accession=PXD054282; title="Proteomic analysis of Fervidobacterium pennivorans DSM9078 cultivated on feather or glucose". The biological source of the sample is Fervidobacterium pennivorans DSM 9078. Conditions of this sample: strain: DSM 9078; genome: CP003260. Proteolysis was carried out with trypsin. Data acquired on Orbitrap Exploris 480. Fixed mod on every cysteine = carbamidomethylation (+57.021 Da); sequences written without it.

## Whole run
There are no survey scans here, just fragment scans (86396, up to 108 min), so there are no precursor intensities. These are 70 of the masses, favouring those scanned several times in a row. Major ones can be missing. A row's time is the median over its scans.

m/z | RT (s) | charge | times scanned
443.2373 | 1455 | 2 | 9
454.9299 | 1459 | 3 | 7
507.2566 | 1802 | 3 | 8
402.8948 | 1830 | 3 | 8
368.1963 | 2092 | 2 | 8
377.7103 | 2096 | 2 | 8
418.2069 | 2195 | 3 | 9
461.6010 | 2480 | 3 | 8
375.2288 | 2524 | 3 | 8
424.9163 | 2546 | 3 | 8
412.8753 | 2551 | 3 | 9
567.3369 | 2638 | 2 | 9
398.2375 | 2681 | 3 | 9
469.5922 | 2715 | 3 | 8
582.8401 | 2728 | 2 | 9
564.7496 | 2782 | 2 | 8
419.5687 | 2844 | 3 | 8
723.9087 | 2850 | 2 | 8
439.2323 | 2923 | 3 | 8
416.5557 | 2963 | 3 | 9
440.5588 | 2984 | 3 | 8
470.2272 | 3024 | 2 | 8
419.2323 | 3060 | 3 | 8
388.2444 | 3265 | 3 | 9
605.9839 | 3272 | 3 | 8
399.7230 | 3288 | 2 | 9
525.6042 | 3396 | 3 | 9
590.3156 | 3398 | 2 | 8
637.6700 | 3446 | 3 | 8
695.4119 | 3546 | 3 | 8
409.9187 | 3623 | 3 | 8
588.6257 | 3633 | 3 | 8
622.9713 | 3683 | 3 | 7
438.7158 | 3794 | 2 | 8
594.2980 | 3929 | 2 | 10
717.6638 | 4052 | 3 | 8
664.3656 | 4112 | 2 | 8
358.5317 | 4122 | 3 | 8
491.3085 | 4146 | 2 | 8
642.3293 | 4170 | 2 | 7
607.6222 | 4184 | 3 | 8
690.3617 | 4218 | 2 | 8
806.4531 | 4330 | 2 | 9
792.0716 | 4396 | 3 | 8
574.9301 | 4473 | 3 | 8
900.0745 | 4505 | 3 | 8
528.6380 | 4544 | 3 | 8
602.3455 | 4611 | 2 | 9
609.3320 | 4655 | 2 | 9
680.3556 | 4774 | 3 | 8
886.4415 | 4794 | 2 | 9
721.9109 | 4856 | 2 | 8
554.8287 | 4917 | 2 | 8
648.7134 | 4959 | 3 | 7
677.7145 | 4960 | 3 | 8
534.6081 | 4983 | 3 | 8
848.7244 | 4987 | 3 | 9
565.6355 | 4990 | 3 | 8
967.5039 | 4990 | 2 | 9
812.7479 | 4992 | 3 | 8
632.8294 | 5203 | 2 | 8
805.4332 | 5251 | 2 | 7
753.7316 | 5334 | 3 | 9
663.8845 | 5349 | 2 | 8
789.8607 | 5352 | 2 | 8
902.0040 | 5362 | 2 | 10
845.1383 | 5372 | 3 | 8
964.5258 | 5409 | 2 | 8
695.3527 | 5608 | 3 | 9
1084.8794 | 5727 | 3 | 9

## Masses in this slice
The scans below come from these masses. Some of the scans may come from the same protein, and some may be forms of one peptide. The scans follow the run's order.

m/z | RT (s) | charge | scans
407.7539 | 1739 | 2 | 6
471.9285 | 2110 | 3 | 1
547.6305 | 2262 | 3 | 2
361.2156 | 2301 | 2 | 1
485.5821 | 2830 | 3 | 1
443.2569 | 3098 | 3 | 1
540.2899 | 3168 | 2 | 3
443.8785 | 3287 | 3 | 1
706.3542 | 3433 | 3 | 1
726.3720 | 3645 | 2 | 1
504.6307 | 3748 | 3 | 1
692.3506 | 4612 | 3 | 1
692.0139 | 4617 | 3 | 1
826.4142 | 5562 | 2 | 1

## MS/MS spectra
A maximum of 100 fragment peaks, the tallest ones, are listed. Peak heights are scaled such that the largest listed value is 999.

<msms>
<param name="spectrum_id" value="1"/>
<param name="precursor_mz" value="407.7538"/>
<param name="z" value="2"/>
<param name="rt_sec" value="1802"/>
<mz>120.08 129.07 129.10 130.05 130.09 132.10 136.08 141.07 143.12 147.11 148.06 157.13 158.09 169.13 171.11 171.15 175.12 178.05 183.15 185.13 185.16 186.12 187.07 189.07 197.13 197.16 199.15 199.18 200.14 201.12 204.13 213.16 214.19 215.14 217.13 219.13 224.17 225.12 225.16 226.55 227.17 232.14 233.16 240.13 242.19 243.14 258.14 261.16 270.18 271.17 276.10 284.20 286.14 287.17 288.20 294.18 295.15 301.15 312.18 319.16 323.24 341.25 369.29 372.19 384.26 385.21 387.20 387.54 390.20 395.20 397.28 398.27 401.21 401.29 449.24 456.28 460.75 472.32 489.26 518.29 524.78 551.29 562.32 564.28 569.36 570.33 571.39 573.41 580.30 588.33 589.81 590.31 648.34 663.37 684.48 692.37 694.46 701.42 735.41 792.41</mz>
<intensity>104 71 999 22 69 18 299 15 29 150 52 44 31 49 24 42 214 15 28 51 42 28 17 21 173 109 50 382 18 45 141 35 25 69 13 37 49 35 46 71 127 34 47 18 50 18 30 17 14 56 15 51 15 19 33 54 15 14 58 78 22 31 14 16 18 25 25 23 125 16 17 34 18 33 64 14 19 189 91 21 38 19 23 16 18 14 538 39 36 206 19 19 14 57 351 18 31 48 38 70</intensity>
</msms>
Interpretation: IIVVADGK
Match confidence: 0.99
Assignments:
129.10 y1-H2O
199.18 a2
588.33 y6
147.11 y1
204.13 y2
227.17 b2
390.20 y4
489.26 y5
319.16 y3
130.09 y1-NH3
701.42 y7
186.12 y2-H2O
385.21 internal-VVAD
372.19 y4-H2O
286.14 internal-VAD
270.18 internal-VVA
570.33 y6-H2O
301.15 y3-H2O

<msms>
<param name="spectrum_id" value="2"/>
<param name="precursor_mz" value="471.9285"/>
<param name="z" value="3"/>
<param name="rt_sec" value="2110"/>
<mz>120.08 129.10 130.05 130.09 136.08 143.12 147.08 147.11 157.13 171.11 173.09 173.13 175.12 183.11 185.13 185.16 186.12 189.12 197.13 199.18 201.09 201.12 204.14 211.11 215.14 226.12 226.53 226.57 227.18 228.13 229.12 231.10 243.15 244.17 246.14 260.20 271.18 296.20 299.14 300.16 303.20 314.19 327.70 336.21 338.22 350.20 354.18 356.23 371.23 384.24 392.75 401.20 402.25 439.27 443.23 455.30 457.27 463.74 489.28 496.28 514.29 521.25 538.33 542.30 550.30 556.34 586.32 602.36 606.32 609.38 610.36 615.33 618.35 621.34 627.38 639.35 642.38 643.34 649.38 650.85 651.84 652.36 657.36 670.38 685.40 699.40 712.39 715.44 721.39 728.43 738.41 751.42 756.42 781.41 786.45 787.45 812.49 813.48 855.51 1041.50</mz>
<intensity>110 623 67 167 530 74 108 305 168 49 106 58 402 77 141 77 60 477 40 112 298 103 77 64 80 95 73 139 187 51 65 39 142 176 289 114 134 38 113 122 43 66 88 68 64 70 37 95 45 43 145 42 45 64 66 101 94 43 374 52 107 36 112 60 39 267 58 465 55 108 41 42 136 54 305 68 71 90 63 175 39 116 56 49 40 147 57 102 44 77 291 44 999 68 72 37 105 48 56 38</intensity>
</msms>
Interpretation: IAEEGKHFELLK
Match confidence: 0.90
Assignments:
129.10 y1-H2O
147.11 y1
650.85 y11²⁺
157.13 a2
130.09 y1-NH3
185.13 b2
260.20 y2
120.08 immonium F
786.45 y6
542.30 y9-NH3²⁺
606.32 y10-H2O²⁺
615.33 y10²⁺
1041.50 b9
521.25 b9²⁺
Probably co-isolated: KAKEELIISNLR/3 at m/z 471.95, with y1 175.12, y3 402.25, b4 457.27, y4 489.28, b5 586.32, y5 602.36, b6 699.40, y6 715.44, b7 812.49

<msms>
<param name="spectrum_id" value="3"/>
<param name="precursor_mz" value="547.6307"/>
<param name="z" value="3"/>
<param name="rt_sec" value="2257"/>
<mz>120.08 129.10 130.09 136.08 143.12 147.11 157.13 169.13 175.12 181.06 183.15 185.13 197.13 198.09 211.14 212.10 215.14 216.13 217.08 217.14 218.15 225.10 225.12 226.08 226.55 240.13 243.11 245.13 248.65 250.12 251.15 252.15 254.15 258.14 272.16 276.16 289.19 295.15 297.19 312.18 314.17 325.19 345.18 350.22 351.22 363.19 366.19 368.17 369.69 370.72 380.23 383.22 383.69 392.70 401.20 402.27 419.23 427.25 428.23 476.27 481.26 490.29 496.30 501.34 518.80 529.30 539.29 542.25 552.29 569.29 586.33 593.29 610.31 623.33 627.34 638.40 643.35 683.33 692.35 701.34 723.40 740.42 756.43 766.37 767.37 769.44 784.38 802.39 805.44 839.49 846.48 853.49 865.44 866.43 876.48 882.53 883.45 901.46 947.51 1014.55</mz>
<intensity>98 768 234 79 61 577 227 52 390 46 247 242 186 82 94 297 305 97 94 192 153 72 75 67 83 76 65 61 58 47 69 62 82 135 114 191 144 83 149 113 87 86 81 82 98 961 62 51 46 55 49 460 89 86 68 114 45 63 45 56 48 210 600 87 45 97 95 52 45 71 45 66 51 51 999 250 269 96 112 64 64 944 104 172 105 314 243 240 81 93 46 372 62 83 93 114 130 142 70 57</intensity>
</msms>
Interpretation: ELSKENTVIMIAHR
Match confidence: 0.99
Assignments:
627.34 y5
740.42 y6
496.30 y4
383.22 y3
175.12 y1
215.14 a2
784.38 b7-H2O
802.39 b7
901.46 b8
883.45 b8-H2O
312.18 y2
683.33 b6-H2O
839.49 y7
314.17 y5²⁺
392.70 b7-H2O²⁺
295.15 y2-NH3
345.18 internal-SKE
225.12 b2-H2O
569.29 b5-H2O
701.34 b6
723.40 y6-NH3
366.19 y3-NH3
248.65 y4²⁺
1014.55 b9
370.72 y6²⁺
610.31 y5-NH3

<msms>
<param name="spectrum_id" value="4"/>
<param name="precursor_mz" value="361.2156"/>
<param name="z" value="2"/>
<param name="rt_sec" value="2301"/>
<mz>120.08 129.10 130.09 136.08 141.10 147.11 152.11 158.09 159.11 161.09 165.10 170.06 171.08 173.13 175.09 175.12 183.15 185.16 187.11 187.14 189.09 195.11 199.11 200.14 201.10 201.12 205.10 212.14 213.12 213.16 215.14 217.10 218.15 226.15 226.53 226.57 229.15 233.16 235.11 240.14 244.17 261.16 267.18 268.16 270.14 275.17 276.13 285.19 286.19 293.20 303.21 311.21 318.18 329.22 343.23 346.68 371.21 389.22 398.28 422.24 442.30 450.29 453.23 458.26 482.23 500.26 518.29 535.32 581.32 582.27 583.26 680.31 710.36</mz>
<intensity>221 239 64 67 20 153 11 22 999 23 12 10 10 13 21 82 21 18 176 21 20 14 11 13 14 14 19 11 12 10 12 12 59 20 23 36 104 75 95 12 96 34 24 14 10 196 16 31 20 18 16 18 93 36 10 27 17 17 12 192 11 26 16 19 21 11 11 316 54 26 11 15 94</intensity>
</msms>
Interpretation: SVLFGAK
Match confidence: 0.99
Assignments:
159.11 a2
535.32 y5
129.10 y1-H2O
120.08 immonium F
275.17 y3
422.24 y4
187.11 b2
147.11 y1
318.18 internal-LFG
233.16 internal-LF-CO
130.09 y1-NH3
218.15 y2
261.16 internal-LF
205.10 internal-FG
185.16 internal-VL-CO
389.22 internal-LFGA
276.13 internal-FGA
201.12 y2-NH3
268.16 y5²⁺
200.14 y2-H2O
518.29 y5-NH3
213.16 internal-VL

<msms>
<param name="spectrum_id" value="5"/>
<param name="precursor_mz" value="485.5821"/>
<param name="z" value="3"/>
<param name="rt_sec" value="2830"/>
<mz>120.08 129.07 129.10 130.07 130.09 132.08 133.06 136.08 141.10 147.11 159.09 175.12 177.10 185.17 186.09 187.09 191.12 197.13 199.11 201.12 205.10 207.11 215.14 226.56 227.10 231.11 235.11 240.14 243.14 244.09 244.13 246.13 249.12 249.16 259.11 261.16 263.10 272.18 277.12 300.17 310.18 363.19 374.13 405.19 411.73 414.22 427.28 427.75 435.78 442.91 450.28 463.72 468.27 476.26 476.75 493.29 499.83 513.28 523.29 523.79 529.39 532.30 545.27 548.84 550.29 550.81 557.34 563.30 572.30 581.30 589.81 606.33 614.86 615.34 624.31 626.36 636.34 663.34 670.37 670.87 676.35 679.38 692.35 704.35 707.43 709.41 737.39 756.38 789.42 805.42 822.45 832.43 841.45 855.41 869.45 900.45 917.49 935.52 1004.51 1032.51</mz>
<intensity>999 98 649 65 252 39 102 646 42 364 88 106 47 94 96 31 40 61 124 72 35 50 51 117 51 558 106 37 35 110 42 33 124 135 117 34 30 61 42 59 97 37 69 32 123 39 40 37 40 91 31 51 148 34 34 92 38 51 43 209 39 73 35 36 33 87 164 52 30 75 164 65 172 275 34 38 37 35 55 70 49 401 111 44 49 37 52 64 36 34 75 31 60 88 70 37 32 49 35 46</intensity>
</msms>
Interpretation: EFDQINRELYK
Match confidence: 0.99
Assignments:
120.08 immonium F
129.10 y1-H2O
136.08 immonium Y
147.11 y1
130.09 y1-NH3
523.79 y8-NH3²⁺
589.81 y9²⁺
468.27 y7²⁺
249.12 a2
411.73 y6²⁺
259.11 b2-H2O
310.18 y2
822.45 y6
581.30 y9-NH3²⁺
532.30 y8²⁺
374.13 b3-H2O
513.28 internal-INRE
935.52 y7
523.29 y8-H2O²⁺
277.12 b2
663.34 y10²⁺
805.42 y6-NH3

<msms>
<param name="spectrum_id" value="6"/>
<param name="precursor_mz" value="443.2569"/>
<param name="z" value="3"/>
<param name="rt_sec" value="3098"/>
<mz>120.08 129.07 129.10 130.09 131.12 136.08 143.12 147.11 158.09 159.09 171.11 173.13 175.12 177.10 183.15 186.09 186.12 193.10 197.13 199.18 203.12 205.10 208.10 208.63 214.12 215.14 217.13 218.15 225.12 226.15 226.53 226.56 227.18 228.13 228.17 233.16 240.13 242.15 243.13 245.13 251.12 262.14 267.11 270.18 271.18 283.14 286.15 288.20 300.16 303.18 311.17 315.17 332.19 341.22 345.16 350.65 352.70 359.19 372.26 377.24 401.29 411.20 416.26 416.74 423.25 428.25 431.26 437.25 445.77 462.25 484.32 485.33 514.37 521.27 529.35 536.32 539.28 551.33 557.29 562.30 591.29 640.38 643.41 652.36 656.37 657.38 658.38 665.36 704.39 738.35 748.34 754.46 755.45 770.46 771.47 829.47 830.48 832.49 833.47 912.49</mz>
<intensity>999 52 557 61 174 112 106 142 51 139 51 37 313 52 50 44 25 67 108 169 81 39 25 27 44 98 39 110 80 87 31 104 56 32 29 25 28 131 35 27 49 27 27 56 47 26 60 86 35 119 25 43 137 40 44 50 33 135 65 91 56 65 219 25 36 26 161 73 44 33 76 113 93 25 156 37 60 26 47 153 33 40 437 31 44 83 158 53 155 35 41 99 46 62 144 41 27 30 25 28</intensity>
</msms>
Interpretation: EKVEALEIIQR
Match confidence: 0.99
Assignments:
175.12 y1
416.26 y3
658.38 y5
529.35 y4
771.47 y6
303.18 y2
377.24 y6-H2O²⁺
437.25 precursor-H2O³⁺
286.15 y2-NH3
539.28 b5-H2O
158.09 y1-NH3
557.29 b5
640.38 y5-H2O
652.36 b6-H2O
240.13 b2-H2O
208.63 y3²⁺

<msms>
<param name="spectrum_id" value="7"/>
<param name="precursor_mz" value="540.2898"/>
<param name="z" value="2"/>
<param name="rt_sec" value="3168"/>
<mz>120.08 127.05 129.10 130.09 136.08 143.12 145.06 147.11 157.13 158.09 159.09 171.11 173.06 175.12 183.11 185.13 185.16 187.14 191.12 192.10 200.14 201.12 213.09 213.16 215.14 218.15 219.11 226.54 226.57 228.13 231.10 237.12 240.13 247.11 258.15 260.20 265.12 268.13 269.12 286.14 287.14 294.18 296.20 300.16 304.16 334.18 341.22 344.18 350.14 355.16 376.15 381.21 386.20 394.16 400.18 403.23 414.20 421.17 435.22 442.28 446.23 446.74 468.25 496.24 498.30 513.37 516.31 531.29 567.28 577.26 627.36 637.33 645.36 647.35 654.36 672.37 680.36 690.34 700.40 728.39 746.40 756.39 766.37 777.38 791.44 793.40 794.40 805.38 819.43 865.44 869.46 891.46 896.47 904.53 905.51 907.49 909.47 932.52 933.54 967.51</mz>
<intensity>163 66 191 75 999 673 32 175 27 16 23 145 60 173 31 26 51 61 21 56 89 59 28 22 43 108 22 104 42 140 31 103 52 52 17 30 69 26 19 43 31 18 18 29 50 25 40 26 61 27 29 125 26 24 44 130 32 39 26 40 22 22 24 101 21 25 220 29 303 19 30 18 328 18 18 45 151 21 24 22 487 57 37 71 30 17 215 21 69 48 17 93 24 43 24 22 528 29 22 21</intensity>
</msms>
Interpretation: GIYTEIVER
Match confidence: 0.99
Assignments:
136.08 immonium Y
143.12 a2
909.47 y7
746.40 y6
645.36 y5
516.31 y4
175.12 y1
171.11 b2
403.23 y3
237.12 internal-YT-CO
891.46 y7-H2O
265.12 internal-YT
247.11 internal-YT-H2O
185.16 internal-IV-CO
304.16 y2
287.14 y2-NH3
231.10 internal-TE
376.15 internal-YTE-H2O
531.29 precursor-H2O²⁺
213.09 internal-TE-H2O
386.20 y3-NH3
435.22 b4
344.18 internal-TEI
334.18 b3
394.16 internal-YTE
213.16 internal-IV
446.74 y7-H2O²⁺+i
446.23 y7-H2O²⁺
728.39 y6-H2O
498.30 y4-H2O
158.09 y1-NH3
Probably co-isolated: GDINIADYAK/2 at m/z 540.27, with y1 147.11, b2 173.06, y2 218.15, b3 286.14, y3 381.21, b4 400.18, y4 496.24, y5 567.28, y6 680.36, y7 794.40, y8 907.49

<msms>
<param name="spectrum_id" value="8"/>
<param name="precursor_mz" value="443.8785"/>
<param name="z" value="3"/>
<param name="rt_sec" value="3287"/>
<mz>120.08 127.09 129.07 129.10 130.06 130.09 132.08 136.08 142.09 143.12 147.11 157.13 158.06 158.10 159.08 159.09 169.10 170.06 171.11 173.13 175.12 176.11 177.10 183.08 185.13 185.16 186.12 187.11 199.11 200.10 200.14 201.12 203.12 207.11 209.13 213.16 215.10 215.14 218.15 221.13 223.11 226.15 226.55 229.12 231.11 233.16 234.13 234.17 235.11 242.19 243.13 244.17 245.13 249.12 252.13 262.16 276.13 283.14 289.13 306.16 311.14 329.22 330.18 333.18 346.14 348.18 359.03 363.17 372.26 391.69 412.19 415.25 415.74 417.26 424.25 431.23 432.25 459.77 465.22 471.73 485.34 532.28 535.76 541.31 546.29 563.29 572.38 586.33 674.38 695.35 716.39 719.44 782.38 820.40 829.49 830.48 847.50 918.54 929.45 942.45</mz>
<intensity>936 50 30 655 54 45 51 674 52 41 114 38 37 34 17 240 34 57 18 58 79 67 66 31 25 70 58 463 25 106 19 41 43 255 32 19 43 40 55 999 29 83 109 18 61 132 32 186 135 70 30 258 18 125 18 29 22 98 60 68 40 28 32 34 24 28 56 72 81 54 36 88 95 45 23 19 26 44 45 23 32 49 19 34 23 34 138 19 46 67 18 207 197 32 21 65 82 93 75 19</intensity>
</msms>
Interpretation: DVWFSYDNKR
Match confidence: 0.99
Assignments:
120.08 immonium F
136.08 immonium Y
187.11 a2
159.09 immonium W
782.38 y6
175.12 y1
929.45 y7
695.35 y5
391.69 y6²⁺
532.28 y4
465.22 y7²⁺
417.26 y3
215.10 b2
209.13 y3²⁺

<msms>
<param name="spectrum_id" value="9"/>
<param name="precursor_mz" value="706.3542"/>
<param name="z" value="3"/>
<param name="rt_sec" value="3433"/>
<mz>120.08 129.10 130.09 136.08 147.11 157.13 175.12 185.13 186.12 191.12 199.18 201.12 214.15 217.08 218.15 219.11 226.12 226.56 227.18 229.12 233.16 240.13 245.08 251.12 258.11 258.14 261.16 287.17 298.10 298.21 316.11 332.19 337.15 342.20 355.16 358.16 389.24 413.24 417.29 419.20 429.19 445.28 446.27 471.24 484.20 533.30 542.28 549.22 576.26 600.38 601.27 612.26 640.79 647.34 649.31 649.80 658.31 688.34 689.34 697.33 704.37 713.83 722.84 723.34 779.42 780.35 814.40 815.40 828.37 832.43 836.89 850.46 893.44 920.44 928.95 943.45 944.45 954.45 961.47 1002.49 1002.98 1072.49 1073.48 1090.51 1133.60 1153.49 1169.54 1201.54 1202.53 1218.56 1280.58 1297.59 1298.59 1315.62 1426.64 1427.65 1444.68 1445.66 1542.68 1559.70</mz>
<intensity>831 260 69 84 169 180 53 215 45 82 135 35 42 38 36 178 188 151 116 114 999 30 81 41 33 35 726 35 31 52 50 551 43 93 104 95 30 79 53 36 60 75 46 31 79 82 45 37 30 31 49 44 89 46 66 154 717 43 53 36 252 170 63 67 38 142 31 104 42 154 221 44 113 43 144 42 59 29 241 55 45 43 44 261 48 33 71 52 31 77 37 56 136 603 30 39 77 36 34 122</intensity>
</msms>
Interpretation: IFALLDEPQEEQGNSNGKK
Match confidence: 0.99
Assignments:
233.16 a2
120.08 immonium F
261.16 b2
658.31 y12²⁺
1315.62 y12
332.19 b3
1090.51 y10
129.10 y1-H2O
704.37 y7
961.47 y9
836.89 y15²⁺
185.13 internal-AL
226.12 internal-PQ
157.13 internal-AL-CO
219.11 internal-FA
713.83 y13-H2O²⁺
147.11 y1
832.43 y8
649.80 y12-NH3²⁺
928.95 y17²⁺
780.35 y14²⁺
1298.59 y12-NH3
199.18 internal-LL-CO
1559.70 y14
227.18 internal-LL
229.12 internal-LD
893.44 y16²⁺
355.16 internal-EPQ
815.40 y8-NH3
358.16 internal-LDE
342.20 internal-LLD
533.30 y5
191.12 internal-FA-CO
245.08 internal-DE
413.24 internal-ALLD
484.20 internal-EPQE
1218.56 y11
445.28 b4
130.09 y1-NH3
723.34 y13²⁺+i
649.31 y12-H2O²⁺
722.84 y13²⁺
944.45 y9-NH3
1002.49 y18²⁺
417.29 a4
298.21 internal-ALL
1201.54 y11-NH3
601.27 y11-NH3²⁺
647.34 y6
446.27 y4
186.12 internal-GK
1073.48 y10-NH3
612.26 internal-PQEEQ
920.44 y17-NH3²⁺
337.15 internal-EPQ-H2O
1072.49 y10-H2O
943.45 y9-H2O
828.37 y15-NH3²⁺
1427.65 y13-NH3
217.08 internal-DE-CO
201.12 internal-LD-CO
1542.68 y14-NH3
258.11 internal-QE
471.24 internal-LLDE
1426.64 y13-H2O

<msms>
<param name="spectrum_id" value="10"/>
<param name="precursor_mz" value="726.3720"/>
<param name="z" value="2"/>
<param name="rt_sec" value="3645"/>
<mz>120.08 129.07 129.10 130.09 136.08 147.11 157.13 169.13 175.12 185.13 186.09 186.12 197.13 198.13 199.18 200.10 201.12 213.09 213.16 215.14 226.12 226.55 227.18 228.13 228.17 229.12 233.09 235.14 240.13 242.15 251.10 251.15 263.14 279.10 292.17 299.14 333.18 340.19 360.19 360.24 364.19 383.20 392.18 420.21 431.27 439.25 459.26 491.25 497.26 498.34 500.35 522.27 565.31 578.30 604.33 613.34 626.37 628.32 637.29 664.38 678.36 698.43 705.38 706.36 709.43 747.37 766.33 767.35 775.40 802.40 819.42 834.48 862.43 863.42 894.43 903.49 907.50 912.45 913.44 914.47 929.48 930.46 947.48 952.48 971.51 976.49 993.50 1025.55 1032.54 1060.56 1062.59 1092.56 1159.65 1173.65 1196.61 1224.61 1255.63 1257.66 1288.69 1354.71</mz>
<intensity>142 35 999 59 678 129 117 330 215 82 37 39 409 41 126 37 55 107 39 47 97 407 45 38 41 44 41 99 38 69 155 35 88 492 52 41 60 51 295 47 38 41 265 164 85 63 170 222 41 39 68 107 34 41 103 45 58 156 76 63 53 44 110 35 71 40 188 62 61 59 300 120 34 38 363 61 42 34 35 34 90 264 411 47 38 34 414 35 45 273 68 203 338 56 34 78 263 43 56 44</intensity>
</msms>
Interpretation: YDIIQNTIASGEK
Match confidence: 0.99
Assignments:
129.10 y1-H2O
136.08 immonium Y
279.10 b2
947.48 y9
819.42 y8
1060.56 y10
392.18 b3
930.46 y9-NH3
491.25 y5
420.21 y4
251.10 a2
147.11 y1
705.38 y7
522.27 y10-NH3²⁺
604.33 y6
929.48 y9-H2O
333.18 y3
130.09 y1-NH3
802.40 y8-NH3
1173.65 y11
1032.54 b9
747.37 b6
364.19 a3

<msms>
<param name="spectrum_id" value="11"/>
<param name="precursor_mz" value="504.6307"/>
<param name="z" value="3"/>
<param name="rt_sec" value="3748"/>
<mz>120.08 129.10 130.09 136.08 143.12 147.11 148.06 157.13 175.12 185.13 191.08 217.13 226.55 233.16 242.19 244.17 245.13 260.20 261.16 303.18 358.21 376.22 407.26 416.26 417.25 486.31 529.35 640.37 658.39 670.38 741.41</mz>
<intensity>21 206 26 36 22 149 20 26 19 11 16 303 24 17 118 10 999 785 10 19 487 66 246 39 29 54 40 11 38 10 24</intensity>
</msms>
Against scan 6, the neutral mass is about 184.12 Da heavier. The peaks in common include that scan's y1, y2, y3, y4 and y5. Shifted by that mass: that scan's b5 to 741.41 (b7 here).
Interpretation: ALEKVEALEIIQR
Match confidence: 0.90
Assignments:
529.35 y4
416.26 y3
658.39 y5
157.13 a2
741.41 b7
303.18 y2
175.12 y1
185.13 b2
640.37 y5-H2O
670.38 b6

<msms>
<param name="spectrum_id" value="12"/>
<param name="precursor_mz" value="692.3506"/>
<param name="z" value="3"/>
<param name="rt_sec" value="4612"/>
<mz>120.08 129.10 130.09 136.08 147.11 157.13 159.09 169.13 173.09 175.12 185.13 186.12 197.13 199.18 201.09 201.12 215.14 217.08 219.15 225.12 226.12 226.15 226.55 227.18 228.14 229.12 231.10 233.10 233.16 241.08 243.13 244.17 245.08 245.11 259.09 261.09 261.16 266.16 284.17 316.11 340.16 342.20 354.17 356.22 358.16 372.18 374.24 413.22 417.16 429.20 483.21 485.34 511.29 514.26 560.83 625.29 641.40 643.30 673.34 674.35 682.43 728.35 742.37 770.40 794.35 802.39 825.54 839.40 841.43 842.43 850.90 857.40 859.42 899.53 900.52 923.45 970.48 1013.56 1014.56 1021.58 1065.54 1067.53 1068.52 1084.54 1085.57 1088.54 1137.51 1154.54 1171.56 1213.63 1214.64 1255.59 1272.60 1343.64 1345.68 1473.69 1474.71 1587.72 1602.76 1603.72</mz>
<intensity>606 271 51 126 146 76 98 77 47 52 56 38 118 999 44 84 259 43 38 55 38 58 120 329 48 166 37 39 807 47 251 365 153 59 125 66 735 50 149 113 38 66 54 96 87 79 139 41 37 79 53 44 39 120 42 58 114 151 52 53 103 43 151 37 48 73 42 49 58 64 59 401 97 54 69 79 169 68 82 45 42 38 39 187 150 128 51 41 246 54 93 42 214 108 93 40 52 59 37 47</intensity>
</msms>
Interpretation: IFILDEATSNIDVETEHK via the M+1 peak
Match confidence: 0.99
Assignments:
199.18 internal-IL-CO
233.16 a2
261.16 b2
120.08 immonium F
857.40 y7
227.18 internal-IL
129.10 y1-H2O
1171.56 y10
1272.60 y11
970.48 y8
229.12 internal-LD
245.08 internal-DE
643.30 y5
742.37 y6
284.17 y2
147.11 y1
374.24 b3
514.26 y4
316.11 internal-DEA
1343.64 y12
358.16 internal-LDE
201.12 internal-LD-CO
429.20 y7²⁺
342.20 internal-ILD
1587.72 y14
850.90 y15²⁺
625.29 y5-H2O
130.09 y1-NH3
266.16 y2-H2O
839.40 y7-H2O
794.35 y14²⁺
228.14 internal-NI
173.09 internal-AT
201.09 internal-EA
217.08 internal-DE-CO
1255.59 y11-NH3
1154.54 y10-NH3
413.22 y3
231.10 internal-ET
417.16 internal-DEAT

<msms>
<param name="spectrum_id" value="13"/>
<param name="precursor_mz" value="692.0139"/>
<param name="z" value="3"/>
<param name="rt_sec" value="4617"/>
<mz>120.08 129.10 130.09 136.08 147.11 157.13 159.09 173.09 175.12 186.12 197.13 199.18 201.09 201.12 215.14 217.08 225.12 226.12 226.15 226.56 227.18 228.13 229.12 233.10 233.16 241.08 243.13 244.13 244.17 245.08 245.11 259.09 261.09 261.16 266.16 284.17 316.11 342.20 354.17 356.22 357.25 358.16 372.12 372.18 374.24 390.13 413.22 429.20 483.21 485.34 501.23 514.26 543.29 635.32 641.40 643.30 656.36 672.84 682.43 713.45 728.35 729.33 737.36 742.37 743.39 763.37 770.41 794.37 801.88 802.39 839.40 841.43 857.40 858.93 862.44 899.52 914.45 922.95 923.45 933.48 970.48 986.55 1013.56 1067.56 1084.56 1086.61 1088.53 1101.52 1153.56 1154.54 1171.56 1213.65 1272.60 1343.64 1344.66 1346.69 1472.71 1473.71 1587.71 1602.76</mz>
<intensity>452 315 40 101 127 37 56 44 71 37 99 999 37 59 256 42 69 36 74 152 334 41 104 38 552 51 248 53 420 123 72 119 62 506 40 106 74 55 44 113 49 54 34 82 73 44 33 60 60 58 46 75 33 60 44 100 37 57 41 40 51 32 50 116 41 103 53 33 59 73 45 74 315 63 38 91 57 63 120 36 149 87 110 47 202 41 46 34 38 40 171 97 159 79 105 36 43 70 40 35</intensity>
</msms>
Interpretation: IFILDEATSNIDVETEHK
Match confidence: 0.99
Assignments:
233.16 a2
261.16 b2
120.08 immonium F
857.40 y7
129.10 y1-H2O
1171.56 y10
1272.60 y11
970.48 y8
147.11 y1
742.37 y6
284.17 y2
643.30 y5
1343.64 y12
514.26 y4
316.11 internal-DEA
374.24 b3
1473.71 y13+i
429.20 y7²⁺
342.20 internal-ILD
358.16 internal-LDE
839.40 y7-H2O
1472.71 y13
1154.54 y10-NH3
266.16 y2-H2O
1587.71 y14
130.09 y1-NH3
1153.56 y10-H2O
794.37 y14²⁺
413.22 y3
Probably co-isolated: LIELEEMEANGELDKLPK/3 at m/z 691.02, with b2 227.18, y2 244.17, b3 356.22, y3 357.25, y6 713.45, y8 899.52, y9 1013.56, y11 1213.65, y14 1602.76

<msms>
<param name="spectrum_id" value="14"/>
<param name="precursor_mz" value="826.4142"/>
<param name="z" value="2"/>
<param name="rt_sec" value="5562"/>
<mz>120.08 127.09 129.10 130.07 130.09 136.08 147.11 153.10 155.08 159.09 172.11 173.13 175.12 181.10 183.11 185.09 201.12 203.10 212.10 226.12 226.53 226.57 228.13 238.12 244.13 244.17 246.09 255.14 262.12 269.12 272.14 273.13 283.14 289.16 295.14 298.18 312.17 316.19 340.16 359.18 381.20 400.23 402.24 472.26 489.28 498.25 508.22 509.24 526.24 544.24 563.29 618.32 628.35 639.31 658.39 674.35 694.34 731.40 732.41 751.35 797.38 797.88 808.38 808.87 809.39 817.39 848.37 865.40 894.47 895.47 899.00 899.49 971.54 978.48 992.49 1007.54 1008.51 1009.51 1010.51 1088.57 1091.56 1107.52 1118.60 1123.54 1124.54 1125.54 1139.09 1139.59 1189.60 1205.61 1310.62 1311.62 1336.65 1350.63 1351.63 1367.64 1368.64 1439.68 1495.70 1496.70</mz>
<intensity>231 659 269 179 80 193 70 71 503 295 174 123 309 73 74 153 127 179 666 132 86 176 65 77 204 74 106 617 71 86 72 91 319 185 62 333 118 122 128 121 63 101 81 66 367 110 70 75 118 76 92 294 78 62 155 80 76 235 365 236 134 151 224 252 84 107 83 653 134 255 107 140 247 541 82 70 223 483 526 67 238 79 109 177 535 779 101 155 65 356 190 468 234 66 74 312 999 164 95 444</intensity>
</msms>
Interpretation: TTIMNLINGMYRPQ
Match confidence: 0.99
Assignments:
865.40 y7
978.48 y8
1205.61 y10
298.18 b3-H2O
1091.56 y9
751.35 y6
1336.65 y11
244.13 y2
136.08 immonium Y
203.10 b2
185.09 b2-H2O
226.12 y2-H2O
316.19 b3
400.23 y3
563.29 y4
848.37 y7-NH3
674.35 b6
544.24 b5-NH3
694.34 y5

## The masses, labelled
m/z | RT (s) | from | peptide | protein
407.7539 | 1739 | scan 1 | IIVVADGK | ABC-type multidrug transport system, ATPase and permease component (H9UCL0)
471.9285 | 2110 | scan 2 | IAEEGKHFELLK | ABC-type multidrug transport system, ATPase and permease component (H9UCL0)
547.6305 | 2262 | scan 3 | ELSKENTVIMIAHR | ABC-type multidrug transport system, ATPase and permease component (H9UCL0)
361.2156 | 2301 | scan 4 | SVLFGAK | ABC-type multidrug transport system, ATPase and permease component (H9UCL0)
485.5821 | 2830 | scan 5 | EFDQINRELYK | ABC-type multidrug transport system, ATPase and permease component (H9UCL0)
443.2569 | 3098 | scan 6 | EKVEALEIIQR | ABC-type multidrug transport system, ATPase and permease component (H9UCL0)
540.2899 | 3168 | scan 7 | GIYTEIVER | ABC-type multidrug transport system, ATPase and permease component (H9UCL0)
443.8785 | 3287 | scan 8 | DVWFSYDNKR | ABC-type multidrug transport system, ATPase and permease component (H9UCL0)
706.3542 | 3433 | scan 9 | IFALLDEPQEEQGNSNGKK | ABC-type multidrug transport system, ATPase and permease component (H9UCL0)
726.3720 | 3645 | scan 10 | YDIIQNTIASGEK | ABC-type multidrug transport system, ATPase and permease component (H9UCL0)
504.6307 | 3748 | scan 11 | ALEKVEALEIIQR | ABC-type multidrug transport system, ATPase and permease component (H9UCL0)
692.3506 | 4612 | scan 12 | IFILDEATSNIDVETEHK via the M+1 peak | ABC-type multidrug transport system, ATPase and permease component (H9UCL0)
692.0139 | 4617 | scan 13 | IFILDEATSNIDVETEHK | ABC-type multidrug transport system, ATPase and permease component (H9UCL0)
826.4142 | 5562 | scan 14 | TTIMNLINGMYRPQ | ABC-type multidrug transport system, ATPase and permease component (H9UCL0)

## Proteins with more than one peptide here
- Scans 1, 2, 3, 4, 5, 6, 7, 8, 9, 10, 11, 12, 13 and 14: 13 peptides of ABC-type multidrug transport system, ATPase and permease component (Ferpe_1153, H9UCL0). These scans cover residues 240-250, 316-347, 358-367, 394-407, 463-475, 479-487, 504-528, 535-548 and 558-577 of its 596 residues.